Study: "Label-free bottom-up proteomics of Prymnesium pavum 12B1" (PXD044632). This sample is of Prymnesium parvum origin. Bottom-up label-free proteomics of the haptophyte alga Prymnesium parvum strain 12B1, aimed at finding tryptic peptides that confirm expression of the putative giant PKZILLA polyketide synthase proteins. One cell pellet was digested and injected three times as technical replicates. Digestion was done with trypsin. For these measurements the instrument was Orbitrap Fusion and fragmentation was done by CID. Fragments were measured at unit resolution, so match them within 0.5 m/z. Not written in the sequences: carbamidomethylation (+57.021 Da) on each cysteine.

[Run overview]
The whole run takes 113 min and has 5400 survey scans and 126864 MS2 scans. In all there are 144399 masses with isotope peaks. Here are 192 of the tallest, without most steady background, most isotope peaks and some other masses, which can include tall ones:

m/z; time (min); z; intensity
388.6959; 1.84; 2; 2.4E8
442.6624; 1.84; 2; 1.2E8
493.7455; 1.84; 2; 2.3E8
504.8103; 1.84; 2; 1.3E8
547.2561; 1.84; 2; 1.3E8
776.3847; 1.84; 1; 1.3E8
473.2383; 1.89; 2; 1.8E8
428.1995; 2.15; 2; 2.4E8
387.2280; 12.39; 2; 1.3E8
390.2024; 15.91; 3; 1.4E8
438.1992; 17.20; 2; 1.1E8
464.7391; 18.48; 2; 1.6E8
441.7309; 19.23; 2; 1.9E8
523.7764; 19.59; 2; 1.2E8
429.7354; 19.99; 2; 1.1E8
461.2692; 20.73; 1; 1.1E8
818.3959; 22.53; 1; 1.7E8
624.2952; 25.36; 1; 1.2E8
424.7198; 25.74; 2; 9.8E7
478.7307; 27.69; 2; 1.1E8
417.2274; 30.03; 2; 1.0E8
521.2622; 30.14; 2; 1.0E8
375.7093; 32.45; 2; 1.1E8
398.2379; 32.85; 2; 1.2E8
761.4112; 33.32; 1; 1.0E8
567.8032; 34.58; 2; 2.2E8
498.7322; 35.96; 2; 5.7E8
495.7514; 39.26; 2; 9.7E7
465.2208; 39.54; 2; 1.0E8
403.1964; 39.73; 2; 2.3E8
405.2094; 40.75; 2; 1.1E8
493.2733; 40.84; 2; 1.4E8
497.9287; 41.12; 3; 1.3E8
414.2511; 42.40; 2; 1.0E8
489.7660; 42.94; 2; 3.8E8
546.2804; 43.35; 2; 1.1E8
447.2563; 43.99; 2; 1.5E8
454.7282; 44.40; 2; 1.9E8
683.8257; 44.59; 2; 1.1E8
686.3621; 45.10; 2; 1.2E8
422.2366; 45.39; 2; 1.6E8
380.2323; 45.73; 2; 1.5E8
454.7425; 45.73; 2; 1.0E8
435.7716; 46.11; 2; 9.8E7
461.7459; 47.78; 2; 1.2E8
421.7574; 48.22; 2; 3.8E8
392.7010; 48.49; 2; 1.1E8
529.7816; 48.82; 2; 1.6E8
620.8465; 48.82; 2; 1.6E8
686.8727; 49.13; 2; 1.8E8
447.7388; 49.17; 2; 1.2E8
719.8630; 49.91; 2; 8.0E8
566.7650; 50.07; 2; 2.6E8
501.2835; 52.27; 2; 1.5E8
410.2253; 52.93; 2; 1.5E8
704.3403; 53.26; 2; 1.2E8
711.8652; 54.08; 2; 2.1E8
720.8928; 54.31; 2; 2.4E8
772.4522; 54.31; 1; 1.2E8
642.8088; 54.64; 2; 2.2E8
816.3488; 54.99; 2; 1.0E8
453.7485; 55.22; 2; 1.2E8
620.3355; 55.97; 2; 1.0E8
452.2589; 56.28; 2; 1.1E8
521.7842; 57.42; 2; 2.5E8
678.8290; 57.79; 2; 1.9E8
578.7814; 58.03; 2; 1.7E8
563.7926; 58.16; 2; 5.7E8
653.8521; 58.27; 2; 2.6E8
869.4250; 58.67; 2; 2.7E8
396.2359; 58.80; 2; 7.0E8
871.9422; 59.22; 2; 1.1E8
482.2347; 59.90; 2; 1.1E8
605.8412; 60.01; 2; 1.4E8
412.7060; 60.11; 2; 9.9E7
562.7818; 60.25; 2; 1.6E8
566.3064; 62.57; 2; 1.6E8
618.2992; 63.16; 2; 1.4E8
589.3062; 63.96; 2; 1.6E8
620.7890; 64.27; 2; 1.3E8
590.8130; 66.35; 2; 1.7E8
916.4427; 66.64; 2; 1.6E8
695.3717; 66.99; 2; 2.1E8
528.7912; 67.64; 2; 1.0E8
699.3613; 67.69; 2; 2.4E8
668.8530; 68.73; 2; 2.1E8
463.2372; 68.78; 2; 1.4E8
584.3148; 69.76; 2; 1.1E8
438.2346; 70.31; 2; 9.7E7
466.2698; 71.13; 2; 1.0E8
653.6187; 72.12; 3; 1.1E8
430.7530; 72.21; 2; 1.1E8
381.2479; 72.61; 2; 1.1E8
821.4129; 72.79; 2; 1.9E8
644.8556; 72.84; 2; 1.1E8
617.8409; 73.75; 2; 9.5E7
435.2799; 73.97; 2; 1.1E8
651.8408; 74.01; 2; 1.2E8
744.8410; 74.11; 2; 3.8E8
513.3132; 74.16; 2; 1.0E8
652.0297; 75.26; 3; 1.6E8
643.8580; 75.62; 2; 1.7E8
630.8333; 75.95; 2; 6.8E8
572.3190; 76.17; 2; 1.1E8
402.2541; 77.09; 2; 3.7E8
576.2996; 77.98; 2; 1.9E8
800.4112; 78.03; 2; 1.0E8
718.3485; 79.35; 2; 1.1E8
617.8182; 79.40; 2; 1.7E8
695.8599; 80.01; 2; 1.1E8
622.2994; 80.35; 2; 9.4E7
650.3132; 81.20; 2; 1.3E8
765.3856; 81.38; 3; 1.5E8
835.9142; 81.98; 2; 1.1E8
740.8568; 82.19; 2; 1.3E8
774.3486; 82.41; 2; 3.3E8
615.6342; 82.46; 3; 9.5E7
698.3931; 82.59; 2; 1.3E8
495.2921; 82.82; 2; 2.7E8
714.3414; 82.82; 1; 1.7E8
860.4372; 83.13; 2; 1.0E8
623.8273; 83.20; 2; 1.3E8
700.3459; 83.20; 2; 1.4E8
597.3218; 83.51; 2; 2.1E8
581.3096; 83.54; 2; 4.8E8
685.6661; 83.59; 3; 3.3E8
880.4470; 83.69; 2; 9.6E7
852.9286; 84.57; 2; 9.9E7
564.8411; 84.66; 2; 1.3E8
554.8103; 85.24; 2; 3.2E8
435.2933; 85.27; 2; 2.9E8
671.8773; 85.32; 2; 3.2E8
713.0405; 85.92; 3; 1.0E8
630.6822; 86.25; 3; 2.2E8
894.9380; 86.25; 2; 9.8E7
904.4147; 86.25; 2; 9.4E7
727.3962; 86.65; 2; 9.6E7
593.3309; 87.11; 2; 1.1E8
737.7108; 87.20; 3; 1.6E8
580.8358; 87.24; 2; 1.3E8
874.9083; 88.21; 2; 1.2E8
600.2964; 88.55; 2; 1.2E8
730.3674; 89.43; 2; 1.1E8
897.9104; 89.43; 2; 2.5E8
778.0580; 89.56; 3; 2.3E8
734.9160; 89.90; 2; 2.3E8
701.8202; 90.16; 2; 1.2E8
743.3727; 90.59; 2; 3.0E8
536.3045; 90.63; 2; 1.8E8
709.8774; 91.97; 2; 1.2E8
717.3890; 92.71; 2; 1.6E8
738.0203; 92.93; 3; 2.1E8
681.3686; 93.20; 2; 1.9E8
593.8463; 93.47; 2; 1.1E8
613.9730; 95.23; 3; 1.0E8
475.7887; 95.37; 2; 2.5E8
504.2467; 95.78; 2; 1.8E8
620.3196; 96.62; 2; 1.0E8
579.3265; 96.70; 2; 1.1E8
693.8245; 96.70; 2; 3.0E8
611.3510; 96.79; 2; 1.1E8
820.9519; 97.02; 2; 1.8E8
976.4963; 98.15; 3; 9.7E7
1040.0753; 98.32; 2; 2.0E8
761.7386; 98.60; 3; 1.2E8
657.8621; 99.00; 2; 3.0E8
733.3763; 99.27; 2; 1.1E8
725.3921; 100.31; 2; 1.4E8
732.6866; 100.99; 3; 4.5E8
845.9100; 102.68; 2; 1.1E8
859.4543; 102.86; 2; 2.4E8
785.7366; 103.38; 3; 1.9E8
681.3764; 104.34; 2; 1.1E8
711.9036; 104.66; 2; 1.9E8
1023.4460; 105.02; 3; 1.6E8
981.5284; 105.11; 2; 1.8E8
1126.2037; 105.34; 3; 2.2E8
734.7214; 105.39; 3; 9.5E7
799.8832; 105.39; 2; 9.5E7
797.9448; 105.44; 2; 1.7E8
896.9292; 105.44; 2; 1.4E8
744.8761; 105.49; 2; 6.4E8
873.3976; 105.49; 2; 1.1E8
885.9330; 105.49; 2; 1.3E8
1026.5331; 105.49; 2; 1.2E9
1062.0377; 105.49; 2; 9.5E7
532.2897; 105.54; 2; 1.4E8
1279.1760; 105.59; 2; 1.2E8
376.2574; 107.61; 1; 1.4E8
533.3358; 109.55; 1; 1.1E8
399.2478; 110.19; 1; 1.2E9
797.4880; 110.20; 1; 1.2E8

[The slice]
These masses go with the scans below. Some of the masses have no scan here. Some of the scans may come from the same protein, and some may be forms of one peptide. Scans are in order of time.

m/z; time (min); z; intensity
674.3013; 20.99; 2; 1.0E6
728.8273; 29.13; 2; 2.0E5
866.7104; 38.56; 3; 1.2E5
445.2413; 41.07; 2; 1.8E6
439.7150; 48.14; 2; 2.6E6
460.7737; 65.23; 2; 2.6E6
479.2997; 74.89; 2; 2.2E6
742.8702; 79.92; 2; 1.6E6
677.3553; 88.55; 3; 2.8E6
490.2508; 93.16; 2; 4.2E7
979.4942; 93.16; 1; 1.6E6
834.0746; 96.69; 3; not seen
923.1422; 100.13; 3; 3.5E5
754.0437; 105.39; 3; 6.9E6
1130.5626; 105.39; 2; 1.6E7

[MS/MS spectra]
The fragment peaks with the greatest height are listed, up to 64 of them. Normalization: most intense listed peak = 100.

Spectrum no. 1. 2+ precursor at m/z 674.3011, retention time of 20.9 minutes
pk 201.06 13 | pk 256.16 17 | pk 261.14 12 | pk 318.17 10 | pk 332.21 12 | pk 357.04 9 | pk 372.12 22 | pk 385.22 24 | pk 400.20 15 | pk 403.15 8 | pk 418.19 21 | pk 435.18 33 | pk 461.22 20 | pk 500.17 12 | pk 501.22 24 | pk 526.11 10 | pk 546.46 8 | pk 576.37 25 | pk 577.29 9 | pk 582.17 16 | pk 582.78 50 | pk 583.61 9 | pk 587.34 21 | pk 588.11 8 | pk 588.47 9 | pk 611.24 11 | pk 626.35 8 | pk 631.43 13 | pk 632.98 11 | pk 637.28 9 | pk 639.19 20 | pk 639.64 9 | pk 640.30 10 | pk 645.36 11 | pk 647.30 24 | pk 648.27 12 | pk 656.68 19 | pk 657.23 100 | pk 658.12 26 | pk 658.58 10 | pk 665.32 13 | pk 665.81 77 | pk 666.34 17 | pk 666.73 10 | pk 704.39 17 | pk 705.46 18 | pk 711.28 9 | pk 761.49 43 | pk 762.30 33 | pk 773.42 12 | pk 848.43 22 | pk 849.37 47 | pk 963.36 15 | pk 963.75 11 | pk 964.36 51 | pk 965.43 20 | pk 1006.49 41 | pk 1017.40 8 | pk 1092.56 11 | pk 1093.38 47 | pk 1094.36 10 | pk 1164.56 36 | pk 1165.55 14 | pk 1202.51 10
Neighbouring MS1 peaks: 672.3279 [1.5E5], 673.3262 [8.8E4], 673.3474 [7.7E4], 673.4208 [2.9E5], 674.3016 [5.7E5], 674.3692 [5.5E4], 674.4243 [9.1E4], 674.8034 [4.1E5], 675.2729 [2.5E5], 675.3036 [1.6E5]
Marked peaks: 332.21 y4, 461.22 y5, 576.37 y6, 647.30 y7, 704.39 y8, 761.49 y9, 848.43 y10, 963.36 y11, 1092.56 y12, 256.16 b3, 385.22 b4, 500.17 b5, 587.34 b6, 626.35 b7-H2O, 665.32 p-H2O^2, 577.29 y6 iso1, 648.27 y7 iso1
Match: ALAEDSGGADEGGAK (0.99)
From: Branchpoint-bridging protein (AB1Y20_014541, A0AB34IDP9)

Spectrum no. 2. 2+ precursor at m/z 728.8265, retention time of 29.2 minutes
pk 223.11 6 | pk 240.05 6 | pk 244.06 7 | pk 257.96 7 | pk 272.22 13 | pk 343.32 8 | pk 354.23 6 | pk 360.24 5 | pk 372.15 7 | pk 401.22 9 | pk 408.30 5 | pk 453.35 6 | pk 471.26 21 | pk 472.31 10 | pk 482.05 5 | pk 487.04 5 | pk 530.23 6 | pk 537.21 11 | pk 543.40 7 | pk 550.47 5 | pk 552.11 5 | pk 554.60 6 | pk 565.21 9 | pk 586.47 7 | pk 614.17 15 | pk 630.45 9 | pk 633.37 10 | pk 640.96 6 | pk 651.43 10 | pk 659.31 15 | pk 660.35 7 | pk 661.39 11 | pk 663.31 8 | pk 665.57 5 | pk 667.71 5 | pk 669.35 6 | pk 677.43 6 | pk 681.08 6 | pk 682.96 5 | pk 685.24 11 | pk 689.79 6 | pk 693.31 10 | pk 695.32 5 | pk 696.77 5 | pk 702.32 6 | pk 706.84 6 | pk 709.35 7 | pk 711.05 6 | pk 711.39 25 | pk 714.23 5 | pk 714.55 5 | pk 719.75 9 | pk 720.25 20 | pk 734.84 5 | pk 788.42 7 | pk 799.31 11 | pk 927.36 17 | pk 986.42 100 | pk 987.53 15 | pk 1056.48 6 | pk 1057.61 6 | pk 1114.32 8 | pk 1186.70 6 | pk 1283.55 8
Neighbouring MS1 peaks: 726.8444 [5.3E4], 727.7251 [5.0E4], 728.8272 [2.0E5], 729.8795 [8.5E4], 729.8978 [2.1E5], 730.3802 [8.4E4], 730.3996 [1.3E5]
Marked peaks: 272.22 y2, 401.22 y3, 530.23 y4, 659.31 y5, 788.42 y6, 986.42 y8, 471.26 b5, 669.35 b7, 927.36 b9, 1056.48 b10, 1283.55 y11-NH3, 453.35 b5-H2O, 719.75 p-H2O^2, 660.35 y5 iso1, 987.53 y8 iso1
Match: VGGEQPTEEEEPR (0.99)
From: Uncharacterized protein (AB1Y20_023606, A0AB34JHK3)

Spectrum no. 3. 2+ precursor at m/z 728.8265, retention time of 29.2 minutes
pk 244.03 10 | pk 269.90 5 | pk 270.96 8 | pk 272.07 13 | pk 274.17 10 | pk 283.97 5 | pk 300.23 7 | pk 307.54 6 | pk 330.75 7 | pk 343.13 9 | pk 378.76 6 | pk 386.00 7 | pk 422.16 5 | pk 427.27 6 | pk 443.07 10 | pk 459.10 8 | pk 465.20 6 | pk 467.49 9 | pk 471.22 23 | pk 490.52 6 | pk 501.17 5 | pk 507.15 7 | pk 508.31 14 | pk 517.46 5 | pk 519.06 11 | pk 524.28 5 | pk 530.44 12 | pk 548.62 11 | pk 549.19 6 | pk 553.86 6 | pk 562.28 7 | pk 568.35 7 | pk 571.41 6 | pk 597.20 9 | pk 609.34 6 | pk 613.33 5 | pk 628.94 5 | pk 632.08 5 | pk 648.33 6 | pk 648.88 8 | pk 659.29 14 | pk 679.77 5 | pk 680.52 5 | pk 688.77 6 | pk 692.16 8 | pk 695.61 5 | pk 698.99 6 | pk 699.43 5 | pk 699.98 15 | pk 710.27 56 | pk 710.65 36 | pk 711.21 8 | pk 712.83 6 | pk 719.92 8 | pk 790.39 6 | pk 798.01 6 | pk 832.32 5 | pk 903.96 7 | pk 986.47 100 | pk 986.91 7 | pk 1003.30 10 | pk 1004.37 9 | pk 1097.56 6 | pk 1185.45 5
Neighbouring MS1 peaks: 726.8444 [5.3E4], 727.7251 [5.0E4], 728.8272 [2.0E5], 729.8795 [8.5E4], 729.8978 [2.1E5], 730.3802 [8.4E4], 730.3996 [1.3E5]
Same precursor as scan 2 and at about the same time. The peaks in common include scan 2's b5, y2, y4, y5 and y8.
Marked peaks: 272.07 y2, 530.44 y4, 659.29 y5, 986.47 y8, 343.13 b4, 471.22 b5, 568.35 b6, 1185.45 b11, 1097.56 y9-NH3, 719.92 p-H2O^2
Match: VGGEQPTEEEEPR (0.99)
From: Uncharacterized protein (AB1Y20_023606, A0AB34JHK3)

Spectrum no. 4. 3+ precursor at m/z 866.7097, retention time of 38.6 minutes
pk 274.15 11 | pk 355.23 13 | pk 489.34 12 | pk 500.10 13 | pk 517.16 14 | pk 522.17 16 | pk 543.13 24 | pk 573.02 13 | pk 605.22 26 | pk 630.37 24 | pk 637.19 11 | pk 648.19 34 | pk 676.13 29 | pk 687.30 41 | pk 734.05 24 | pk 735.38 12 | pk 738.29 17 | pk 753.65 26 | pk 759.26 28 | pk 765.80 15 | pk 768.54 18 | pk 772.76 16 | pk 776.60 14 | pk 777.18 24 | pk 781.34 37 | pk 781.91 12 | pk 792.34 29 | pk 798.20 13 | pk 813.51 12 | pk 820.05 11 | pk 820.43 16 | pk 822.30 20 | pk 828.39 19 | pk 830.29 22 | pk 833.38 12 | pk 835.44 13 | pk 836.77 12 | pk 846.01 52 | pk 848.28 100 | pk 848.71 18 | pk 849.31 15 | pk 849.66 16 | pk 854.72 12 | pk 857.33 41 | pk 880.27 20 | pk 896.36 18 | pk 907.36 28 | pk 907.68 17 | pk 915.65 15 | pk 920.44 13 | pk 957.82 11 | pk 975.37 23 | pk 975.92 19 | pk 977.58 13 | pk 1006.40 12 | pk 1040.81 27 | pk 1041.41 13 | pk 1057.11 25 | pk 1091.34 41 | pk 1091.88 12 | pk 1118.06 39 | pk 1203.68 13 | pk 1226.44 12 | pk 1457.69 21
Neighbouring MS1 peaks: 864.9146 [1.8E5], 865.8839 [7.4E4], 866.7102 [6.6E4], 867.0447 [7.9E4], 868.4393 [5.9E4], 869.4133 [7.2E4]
Marked peaks: 820.43 y7, 907.36 y8, 975.37 y17^2, 1040.81 y18^2, 1091.34 y19^2, 274.15 b3, 517.16 b6, 648.19 b7, 738.29 b14^2, 781.91 b15^2, 846.01 b16^2, 1226.44 b23^2, 1118.06 y20-H2O^2
Match: SADAATMPSREETQSQSNDESVEK picked at isotope +1 (0.90)
From: Uncharacterized protein (AB1Y20_023606, A0AB34JHK3)

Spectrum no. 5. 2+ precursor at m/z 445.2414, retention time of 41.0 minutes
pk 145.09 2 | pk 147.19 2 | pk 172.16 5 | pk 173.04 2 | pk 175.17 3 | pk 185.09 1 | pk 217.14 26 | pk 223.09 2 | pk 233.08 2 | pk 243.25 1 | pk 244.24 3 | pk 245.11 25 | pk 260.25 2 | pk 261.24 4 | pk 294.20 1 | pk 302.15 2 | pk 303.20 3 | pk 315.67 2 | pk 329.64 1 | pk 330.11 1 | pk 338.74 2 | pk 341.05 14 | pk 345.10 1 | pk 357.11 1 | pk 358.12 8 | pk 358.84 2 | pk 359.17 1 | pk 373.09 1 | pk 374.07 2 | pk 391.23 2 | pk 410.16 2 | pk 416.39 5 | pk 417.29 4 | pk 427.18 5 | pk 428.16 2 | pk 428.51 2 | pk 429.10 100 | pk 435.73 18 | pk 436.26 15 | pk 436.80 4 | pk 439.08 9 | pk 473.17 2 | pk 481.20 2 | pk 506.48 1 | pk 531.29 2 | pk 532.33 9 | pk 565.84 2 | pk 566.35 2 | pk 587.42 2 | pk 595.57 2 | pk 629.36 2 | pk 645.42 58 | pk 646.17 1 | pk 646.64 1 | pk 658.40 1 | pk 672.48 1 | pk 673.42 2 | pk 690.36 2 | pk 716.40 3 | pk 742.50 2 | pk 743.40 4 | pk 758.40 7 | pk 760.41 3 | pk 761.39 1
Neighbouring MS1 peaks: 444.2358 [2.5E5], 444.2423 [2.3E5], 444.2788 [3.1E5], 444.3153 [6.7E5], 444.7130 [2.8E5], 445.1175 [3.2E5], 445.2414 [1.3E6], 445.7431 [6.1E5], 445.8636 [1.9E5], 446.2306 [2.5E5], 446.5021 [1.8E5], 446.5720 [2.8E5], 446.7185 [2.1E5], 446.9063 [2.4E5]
Marked peaks: 147.19 y1, 532.33 y5, 645.42 y6, 758.40 y7, 245.11 b2, 358.12 b3, 743.40 b7, 217.14 a2, 436.26 p-H2O^2
Match: MLIDQAAK (0.98)
From: PCI domain-containing protein (AB1Y20_010782, A0AB34IPH6)

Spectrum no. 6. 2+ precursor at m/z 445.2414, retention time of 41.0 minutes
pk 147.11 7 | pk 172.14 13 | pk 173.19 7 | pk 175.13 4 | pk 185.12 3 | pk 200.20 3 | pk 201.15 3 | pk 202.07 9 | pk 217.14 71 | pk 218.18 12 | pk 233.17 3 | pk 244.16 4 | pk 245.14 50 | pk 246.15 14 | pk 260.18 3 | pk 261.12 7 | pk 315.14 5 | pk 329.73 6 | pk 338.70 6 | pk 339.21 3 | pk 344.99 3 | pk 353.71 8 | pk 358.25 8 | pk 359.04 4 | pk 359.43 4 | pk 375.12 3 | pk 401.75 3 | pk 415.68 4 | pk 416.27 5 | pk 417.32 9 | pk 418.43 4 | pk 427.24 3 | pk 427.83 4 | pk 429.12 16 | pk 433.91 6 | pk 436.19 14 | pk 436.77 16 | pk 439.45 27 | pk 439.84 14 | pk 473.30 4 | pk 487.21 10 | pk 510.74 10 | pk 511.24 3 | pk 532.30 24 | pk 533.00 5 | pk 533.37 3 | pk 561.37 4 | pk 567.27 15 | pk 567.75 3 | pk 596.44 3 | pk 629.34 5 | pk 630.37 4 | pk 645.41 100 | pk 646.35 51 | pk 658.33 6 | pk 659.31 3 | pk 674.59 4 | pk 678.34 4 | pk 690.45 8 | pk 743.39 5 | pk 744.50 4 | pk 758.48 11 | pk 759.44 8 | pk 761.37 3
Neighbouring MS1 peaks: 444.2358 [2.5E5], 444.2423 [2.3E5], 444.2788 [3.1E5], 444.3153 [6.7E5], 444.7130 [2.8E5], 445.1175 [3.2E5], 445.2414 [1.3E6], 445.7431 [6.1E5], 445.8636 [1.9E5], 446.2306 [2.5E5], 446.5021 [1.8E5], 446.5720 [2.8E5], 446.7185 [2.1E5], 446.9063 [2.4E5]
The same precursor as scan 5 and at about the same time. Shared peaks include that scan's b2, b3, b7, y1, y5, y6 and y7.
Marked peaks: 147.11 y1, 218.18 y2, 417.32 y4, 532.30 y5, 645.41 y6, 758.48 y7, 245.14 b2, 358.25 b3, 473.30 b4, 743.39 b7, 200.20 y2-H2O, 201.15 y2-NH3, 217.14 a2, 436.19 p-H2O^2, 418.43 y4 iso1, 646.35 y6 iso1
Match: MLIDQAAK (0.98)
From: PCI domain-containing protein (AB1Y20_010782, A0AB34IPH6)

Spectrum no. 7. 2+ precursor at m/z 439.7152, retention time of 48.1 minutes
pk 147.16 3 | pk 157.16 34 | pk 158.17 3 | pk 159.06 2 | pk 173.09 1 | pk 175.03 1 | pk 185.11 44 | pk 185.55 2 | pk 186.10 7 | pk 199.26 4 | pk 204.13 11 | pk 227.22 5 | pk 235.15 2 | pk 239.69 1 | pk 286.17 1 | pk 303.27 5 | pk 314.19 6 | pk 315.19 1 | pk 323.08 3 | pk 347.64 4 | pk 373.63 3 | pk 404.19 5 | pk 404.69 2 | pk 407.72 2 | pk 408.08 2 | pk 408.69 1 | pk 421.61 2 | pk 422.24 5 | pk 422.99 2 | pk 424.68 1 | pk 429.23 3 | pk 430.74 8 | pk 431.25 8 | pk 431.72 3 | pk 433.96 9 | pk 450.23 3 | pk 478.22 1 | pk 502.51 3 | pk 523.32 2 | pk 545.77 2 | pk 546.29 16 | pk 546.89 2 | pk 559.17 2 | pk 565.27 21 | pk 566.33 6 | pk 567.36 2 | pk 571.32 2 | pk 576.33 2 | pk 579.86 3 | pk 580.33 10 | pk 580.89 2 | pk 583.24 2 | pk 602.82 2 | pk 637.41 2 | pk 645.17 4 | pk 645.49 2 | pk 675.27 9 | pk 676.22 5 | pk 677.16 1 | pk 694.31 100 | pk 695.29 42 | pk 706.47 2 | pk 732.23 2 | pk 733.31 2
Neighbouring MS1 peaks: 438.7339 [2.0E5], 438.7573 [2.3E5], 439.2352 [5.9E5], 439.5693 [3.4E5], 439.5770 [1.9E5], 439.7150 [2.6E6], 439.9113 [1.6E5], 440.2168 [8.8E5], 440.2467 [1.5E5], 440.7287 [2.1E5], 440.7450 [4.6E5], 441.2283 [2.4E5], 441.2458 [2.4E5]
Marked peaks: 147.16 y1, 204.13 y2, 303.27 y3, 450.23 y4, 565.27 y5, 694.31 y6, 347.64 y6^2, 404.19 y7^2, 185.11 b2, 314.19 b3, 429.23 b4, 576.33 b5, 675.27 b6, 732.23 b7, 157.16 a2, 430.74 p-H2O^2, 566.33 y5 iso1, 695.29 y6 iso1
Match: ALEDM[Oxidation]VGK (0.99)
From: Uncharacterized protein (AB1Y20_023029, A0AB34JCP4)

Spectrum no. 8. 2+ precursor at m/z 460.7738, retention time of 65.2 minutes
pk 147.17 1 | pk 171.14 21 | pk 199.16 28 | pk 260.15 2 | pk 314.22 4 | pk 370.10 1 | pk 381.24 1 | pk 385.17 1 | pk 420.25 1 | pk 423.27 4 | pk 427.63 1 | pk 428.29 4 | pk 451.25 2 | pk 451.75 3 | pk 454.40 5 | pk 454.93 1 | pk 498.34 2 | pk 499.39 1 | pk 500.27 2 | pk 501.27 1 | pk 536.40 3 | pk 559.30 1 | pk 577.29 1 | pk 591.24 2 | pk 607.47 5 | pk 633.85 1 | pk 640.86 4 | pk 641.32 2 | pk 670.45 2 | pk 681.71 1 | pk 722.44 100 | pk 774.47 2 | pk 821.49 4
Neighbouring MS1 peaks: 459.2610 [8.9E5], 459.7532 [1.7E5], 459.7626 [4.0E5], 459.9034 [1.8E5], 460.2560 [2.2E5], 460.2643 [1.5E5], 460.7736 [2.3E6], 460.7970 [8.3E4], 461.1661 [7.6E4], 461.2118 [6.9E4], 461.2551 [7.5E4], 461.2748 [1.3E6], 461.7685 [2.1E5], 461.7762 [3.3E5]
Marked peaks: 147.17 y1, 423.27 y3, 536.40 y4, 607.47 y5, 722.44 y6, 821.49 y7, 199.16 b2, 314.22 b3, 498.34 b5, 774.47 b7, 171.14 a2, 451.75 p-H2O^2
Match: VVDALYLK (0.99)
From: PCI domain-containing protein (AB1Y20_010782, A0AB34IPH6)

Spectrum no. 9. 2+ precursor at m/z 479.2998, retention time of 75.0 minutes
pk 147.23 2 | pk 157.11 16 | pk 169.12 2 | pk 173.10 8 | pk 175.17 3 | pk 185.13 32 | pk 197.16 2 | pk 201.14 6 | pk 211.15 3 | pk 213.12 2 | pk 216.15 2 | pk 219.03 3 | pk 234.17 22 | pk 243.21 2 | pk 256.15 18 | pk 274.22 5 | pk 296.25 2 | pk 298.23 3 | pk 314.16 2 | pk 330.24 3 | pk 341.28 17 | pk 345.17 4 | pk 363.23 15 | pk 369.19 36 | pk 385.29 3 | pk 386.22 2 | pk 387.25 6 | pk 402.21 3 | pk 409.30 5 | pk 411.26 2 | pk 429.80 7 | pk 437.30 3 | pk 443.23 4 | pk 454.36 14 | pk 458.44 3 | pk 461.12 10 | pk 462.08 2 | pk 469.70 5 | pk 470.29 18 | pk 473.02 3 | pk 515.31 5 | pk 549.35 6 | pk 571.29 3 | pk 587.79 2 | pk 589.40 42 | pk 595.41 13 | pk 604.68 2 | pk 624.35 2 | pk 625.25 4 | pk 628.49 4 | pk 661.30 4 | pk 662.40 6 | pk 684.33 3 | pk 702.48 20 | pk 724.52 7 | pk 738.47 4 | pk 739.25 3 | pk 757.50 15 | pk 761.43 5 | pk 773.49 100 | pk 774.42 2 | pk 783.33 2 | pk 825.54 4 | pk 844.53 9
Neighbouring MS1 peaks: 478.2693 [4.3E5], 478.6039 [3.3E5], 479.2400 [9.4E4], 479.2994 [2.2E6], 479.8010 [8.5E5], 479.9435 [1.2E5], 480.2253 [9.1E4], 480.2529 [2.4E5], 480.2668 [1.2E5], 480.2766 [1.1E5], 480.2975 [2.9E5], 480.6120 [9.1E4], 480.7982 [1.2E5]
Marked peaks: 147.23 y1, 234.17 y2, 363.23 y3, 589.40 y5, 702.48 y6, 773.49 y7, 387.25 y7^2, 844.53 y8, 185.13 b2, 256.15 b3, 369.19 b4, 595.41 b6, 724.52 b7, 216.15 y2-H2O, 345.17 y3-H2O, 571.29 y5-H2O, 157.11 a2, 341.28 a4, 454.36 a5, 470.29 p-H2O^2, 774.42 y7 iso1
Match: LAALLLESK (0.99)
From: PCI domain-containing protein (AB1Y20_010782, A0AB34IPH6)

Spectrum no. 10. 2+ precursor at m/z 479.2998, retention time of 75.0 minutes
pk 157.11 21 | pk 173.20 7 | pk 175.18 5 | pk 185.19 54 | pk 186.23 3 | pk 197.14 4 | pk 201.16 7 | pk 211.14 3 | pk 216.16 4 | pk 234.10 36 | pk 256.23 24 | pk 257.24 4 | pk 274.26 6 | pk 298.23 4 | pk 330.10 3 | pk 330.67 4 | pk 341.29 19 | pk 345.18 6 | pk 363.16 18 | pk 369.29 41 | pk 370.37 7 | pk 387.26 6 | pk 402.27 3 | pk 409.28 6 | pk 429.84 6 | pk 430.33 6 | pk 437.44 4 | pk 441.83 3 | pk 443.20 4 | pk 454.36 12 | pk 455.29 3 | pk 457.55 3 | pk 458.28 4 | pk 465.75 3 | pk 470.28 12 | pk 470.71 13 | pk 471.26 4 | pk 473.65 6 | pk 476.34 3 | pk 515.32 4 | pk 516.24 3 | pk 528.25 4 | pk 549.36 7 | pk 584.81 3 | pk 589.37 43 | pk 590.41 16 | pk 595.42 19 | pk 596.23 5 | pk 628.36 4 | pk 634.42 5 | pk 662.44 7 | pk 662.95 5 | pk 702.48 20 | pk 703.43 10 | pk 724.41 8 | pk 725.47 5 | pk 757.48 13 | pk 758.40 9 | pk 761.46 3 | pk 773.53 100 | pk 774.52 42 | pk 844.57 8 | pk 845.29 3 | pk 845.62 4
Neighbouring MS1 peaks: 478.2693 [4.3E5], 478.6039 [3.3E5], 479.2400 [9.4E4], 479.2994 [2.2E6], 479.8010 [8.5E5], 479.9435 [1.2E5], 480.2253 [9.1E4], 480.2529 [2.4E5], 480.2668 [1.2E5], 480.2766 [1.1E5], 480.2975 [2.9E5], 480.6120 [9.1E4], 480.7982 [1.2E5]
The same precursor as scan 9 and at about the same time. Recurring here: that scan's b6, b7, y2, y3, y5, y6, y7 and y8.
Marked peaks: 234.10 y2, 363.16 y3, 476.34 y4, 589.37 y5, 702.48 y6, 773.53 y7, 844.57 y8, 185.19 b2, 256.23 b3, 369.29 b4, 595.42 b6, 724.41 b7, 216.16 y2-H2O, 345.18 y3-H2O, 458.28 y4-H2O, 157.11 a2, 341.29 a4, 454.36 a5, 470.28 p-H2O^2, 370.37 b4 iso1, 590.41 y5 iso1, 596.23 b6 iso1, 703.43 y6 iso1, 725.47 b7 iso1, 774.52 y7 iso1
Match: LAALLLESK (0.99)
From: PCI domain-containing protein (AB1Y20_010782, A0AB34IPH6)

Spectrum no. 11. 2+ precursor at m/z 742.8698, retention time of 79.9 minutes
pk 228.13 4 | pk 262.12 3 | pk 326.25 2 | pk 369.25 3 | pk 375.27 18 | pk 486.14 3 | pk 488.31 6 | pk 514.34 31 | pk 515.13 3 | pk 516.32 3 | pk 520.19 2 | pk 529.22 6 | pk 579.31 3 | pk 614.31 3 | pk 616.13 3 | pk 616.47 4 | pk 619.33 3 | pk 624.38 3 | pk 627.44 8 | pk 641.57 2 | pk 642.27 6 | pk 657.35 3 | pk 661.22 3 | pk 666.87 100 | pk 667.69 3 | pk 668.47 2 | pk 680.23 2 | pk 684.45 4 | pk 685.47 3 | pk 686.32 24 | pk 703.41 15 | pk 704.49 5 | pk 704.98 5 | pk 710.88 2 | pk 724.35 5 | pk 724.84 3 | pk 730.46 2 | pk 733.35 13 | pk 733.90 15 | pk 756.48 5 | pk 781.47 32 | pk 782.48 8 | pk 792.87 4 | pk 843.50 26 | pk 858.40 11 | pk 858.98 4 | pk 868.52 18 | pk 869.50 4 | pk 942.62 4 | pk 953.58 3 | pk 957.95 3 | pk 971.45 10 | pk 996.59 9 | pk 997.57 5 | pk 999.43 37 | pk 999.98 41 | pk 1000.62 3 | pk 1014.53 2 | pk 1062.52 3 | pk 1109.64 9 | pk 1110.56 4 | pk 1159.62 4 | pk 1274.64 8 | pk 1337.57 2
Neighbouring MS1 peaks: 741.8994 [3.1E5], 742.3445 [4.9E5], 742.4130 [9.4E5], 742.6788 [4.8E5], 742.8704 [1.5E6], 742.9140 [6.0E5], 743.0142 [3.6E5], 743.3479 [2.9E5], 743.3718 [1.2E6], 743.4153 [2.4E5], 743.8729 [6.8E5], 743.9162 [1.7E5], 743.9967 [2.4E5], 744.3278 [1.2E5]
Marked peaks: 514.34 y4, 627.44 y5, 756.48 y6, 843.50 y7, 942.62 y8, 999.43 y9, 1159.62 y10, 1274.64 y11, 686.32 y12^2, 326.25 b3, 486.14 b4, 642.27 b6, 858.40 b8, 971.45 b9, 624.38 b6-H2O, 953.58 b9-H2O, 614.31 a6, 733.90 p-H2O^2
Match: LPDCGVSEIPLER (0.99)
From: Branchpoint-bridging protein (AB1Y20_014541, A0AB34IDP9)

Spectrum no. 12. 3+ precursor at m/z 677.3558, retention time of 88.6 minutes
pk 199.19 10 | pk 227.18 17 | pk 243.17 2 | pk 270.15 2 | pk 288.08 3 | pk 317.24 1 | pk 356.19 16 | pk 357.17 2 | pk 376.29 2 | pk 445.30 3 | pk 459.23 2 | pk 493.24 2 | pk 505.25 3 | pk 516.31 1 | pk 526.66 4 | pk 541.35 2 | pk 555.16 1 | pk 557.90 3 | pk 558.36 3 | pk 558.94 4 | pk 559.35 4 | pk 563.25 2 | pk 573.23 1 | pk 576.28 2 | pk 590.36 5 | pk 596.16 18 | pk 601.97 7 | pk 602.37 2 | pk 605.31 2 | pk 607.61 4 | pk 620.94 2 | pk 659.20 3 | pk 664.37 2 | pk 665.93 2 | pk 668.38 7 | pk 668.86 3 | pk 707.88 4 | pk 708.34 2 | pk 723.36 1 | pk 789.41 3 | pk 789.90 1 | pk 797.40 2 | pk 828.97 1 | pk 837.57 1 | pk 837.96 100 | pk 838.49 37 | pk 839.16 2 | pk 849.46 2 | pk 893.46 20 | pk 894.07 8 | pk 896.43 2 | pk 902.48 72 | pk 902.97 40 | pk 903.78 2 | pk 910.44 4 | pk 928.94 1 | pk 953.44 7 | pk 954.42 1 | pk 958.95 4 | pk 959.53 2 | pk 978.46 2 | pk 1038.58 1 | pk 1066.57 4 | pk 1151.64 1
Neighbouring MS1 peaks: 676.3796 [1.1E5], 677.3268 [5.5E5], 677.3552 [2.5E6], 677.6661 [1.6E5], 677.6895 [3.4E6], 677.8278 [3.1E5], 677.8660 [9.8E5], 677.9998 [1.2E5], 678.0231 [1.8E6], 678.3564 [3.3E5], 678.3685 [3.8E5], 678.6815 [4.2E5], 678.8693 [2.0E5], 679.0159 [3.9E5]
Marked peaks: 563.25 y5, 493.24 y9^2, 557.90 y10^2, 607.61 y11^2, 664.37 y12^2, 707.88 y13^2, 837.96 y15^2, 902.48 y16^2, 958.95 y17^2, 227.18 b2, 356.19 b3, 893.46 y16-H2O^2, 596.16 y16-H2O^3, 668.86 b12-H2O^2, 199.19 a2, 357.17 b3 iso1
Match: IIEPYSNVETAHIATLMK (0.99)
From: PCI domain-containing protein (AB1Y20_010782, A0AB34IPH6)

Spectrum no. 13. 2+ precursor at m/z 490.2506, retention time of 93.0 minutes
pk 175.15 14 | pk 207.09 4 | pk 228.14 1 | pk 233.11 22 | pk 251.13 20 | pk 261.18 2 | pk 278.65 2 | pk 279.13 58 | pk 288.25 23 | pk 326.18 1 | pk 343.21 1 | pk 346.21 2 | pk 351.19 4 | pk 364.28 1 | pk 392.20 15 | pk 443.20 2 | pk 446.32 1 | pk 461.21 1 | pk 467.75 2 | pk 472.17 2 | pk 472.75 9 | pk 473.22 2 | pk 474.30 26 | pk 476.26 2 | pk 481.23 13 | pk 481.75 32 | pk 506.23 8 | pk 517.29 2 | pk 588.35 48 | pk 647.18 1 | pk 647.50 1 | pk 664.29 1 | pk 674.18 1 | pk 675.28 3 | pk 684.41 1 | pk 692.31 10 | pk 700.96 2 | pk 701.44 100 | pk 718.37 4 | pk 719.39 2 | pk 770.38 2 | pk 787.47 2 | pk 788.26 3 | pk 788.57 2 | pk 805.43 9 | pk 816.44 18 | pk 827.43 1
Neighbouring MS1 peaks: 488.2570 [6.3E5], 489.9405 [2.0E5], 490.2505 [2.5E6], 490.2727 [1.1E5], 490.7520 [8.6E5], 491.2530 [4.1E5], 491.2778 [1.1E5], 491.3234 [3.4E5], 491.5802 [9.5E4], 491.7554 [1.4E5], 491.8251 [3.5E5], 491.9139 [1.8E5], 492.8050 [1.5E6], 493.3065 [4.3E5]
Marked peaks: 175.15 y1, 288.25 y2, 474.30 y3, 588.35 y4, 701.44 y5, 351.19 y5^2, 816.44 y6, 279.13 b2, 392.20 b3, 506.23 b4, 692.31 b5, 805.43 b6, 675.28 b5-NH3, 787.47 b6-H2O, 788.26 b6-NH3, 251.13 a2, 481.75 p-H2O^2
Match: YDLNWLR (0.99)
From: Uncharacterized protein (AB1Y20_023029, A0AB34JCP4)

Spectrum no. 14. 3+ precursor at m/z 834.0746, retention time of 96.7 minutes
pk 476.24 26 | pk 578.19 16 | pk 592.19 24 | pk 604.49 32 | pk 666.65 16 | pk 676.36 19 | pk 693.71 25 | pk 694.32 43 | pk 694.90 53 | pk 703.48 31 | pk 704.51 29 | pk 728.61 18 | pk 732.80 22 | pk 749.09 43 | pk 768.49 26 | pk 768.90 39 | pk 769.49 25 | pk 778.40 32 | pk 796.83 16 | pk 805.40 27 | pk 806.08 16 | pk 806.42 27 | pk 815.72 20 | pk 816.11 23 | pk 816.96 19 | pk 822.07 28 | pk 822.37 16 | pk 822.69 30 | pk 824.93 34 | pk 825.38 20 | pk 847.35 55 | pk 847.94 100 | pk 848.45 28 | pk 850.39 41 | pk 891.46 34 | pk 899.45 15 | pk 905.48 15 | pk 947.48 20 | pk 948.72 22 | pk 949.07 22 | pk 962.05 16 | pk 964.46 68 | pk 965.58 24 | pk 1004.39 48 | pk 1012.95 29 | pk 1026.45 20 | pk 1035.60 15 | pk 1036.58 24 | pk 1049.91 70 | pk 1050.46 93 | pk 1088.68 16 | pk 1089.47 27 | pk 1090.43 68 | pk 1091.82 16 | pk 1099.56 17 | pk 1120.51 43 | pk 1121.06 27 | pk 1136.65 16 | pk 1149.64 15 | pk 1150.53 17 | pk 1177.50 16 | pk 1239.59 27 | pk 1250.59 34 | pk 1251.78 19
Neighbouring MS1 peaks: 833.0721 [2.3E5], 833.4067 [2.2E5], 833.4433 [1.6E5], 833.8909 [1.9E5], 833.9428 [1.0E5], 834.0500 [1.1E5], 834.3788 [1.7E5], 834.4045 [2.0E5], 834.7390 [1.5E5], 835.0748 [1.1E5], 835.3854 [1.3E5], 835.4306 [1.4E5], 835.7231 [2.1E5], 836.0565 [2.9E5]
Marked peaks: none
Match: no peptide assigned

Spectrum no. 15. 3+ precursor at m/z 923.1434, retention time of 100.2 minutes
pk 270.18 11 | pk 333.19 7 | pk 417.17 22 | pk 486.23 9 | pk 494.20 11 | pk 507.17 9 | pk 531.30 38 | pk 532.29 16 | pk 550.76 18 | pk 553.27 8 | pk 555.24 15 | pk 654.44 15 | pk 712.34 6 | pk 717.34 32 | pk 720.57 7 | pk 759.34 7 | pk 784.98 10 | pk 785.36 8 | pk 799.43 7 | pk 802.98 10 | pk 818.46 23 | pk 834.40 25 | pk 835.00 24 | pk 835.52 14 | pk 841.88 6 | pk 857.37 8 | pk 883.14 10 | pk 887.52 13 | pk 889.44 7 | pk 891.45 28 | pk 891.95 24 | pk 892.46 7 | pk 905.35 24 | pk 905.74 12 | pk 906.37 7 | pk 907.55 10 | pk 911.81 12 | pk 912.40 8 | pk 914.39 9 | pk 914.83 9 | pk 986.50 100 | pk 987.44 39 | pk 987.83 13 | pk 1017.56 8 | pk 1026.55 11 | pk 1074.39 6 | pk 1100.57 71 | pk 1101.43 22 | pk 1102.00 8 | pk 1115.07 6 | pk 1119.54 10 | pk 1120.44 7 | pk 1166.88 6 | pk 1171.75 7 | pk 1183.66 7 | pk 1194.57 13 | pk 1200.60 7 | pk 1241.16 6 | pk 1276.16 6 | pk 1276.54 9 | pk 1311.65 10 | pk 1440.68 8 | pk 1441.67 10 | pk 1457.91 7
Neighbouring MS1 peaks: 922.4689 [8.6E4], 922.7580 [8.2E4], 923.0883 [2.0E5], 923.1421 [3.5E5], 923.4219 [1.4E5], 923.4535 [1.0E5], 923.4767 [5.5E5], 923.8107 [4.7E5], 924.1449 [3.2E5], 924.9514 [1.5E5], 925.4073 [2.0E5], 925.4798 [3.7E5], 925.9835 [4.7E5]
Marked peaks: 531.30 y6, 717.34 y7, 818.46 y8, 889.44 y9, 986.50 y10, 1100.57 y11, 550.76 y11^2, 654.44 b6, 1440.68 b13, 834.40 b16^2, 891.45 b17^2, 1119.54 b21^2, 907.55 b9-H2O, 1311.65 b12 or b26^2, 532.29 y6 iso1, 987.44 y10 iso1, 1101.43 y11 iso1
Match: ELAIINGTLKEEEAGVNPATWGNAAAK (0.90)
From: Branchpoint-bridging protein (AB1Y20_014541, A0AB34IDP9)

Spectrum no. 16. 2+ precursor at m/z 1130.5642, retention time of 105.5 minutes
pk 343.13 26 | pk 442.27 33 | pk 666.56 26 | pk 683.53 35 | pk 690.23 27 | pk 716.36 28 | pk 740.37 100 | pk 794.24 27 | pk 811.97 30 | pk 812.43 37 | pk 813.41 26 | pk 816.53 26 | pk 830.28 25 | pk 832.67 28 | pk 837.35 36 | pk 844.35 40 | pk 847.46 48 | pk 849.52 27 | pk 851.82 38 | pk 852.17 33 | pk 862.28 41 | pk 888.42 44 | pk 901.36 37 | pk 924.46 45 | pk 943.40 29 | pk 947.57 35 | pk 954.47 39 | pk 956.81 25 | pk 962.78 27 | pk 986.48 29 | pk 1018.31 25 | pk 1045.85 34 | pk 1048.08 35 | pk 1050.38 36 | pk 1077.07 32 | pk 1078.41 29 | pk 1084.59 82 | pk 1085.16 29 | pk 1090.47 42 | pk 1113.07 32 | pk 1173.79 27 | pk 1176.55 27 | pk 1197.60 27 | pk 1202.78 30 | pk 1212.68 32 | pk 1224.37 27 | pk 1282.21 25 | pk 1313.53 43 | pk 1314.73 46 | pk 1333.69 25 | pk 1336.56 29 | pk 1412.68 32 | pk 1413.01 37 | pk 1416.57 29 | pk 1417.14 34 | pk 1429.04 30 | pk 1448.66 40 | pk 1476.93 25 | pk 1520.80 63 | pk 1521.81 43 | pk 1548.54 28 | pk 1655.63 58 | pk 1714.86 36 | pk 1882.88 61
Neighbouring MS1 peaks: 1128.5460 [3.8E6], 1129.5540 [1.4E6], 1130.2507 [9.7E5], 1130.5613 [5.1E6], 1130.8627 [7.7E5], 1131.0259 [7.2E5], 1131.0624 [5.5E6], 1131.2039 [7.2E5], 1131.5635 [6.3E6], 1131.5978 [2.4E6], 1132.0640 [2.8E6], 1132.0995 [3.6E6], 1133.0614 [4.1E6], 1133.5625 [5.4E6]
Marked peaks: 683.53 y6, 740.37 y7, 924.46 y9, 1084.59 y10, 1212.68 y11, 1313.53 y12, 1413.01 y13, 1655.63 y16, 947.57 b10, 1176.55 b12, 1336.56 b13, 1520.80 b15, 1714.86 b17, 1882.88 b19, 830.28 b9-H2O, 1521.81 b15 iso1
Match: AAMLAFSGVVTQCALGHPAPYV (0.90)
From: Uncharacterized protein (AB1Y20_023029, A0AB34JCP4)

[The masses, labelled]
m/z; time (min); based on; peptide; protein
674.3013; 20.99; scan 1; ALAEDSGGADEGGAK; Branchpoint-bridging protein (A0AB34IDP9)
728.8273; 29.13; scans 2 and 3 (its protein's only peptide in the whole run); VGGEQPTEEEEPR; Uncharacterized protein (A0AB34JHK3) (rests on one peptide)
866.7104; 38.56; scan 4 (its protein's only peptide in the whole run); SADAATMPSREETQSQSNDESVEK picked at isotope +1; Uncharacterized protein (A0AB34JHK3) (rests on one peptide)
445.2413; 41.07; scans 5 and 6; MLIDQAAK; PCI domain-containing protein (A0AB34IPH6)
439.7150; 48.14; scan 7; ALEDM[Oxidation]VGK; Uncharacterized protein (A0AB34JCP4)
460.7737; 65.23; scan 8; VVDALYLK; PCI domain-containing protein (A0AB34IPH6)
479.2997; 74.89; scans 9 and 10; LAALLLESK; PCI domain-containing protein (A0AB34IPH6)
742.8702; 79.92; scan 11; LPDCGVSEIPLER; Branchpoint-bridging protein (A0AB34IDP9)
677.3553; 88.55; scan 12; IIEPYSNVETAHIATLMK; PCI domain-containing protein (A0AB34IPH6)
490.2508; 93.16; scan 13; YDLNWLR; Uncharacterized protein (A0AB34JCP4)
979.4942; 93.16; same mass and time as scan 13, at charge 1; YDLNWLR; Uncharacterized protein (A0AB34JCP4)
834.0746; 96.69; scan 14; unknown; -
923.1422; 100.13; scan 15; ELAIINGTLKEEEAGVNPATWGNAAAK; Branchpoint-bridging protein (A0AB34IDP9)
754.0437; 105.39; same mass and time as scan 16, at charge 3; AAMLAFSGVVTQCALGHPAPYV; Uncharacterized protein (A0AB34JCP4)
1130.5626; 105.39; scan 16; AAMLAFSGVVTQCALGHPAPYV; Uncharacterized protein (A0AB34JCP4)

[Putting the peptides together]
- Scans 1, 11 and 15: 3 peptides of Branchpoint-bridging protein (AB1Y20_014541, A0AB34IDP9). These scans cover residues 60-74, 130-142 and 295-321 of its 513 residues.
- Scans 2, 3 and 4: 2 peptides of Uncharacterized protein (AB1Y20_023606, A0AB34JHK3). These scans cover residues 633-645 and 1392-1415 of its 1615 residues.
- Scans 5, 6, 8, 9, 10 and 12: 4 peptides of PCI domain-containing protein (AB1Y20_010782, A0AB34IPH6). These scans cover residues 88-95, 130-138, 334-351 and 406-413 of its 434 residues.
- Scans 7, 13 and 16: 3 peptides of Uncharacterized protein (AB1Y20_023029, A0AB34JCP4). These scans cover residues 37-44, 61-67 and 172-193 of its 193 residues.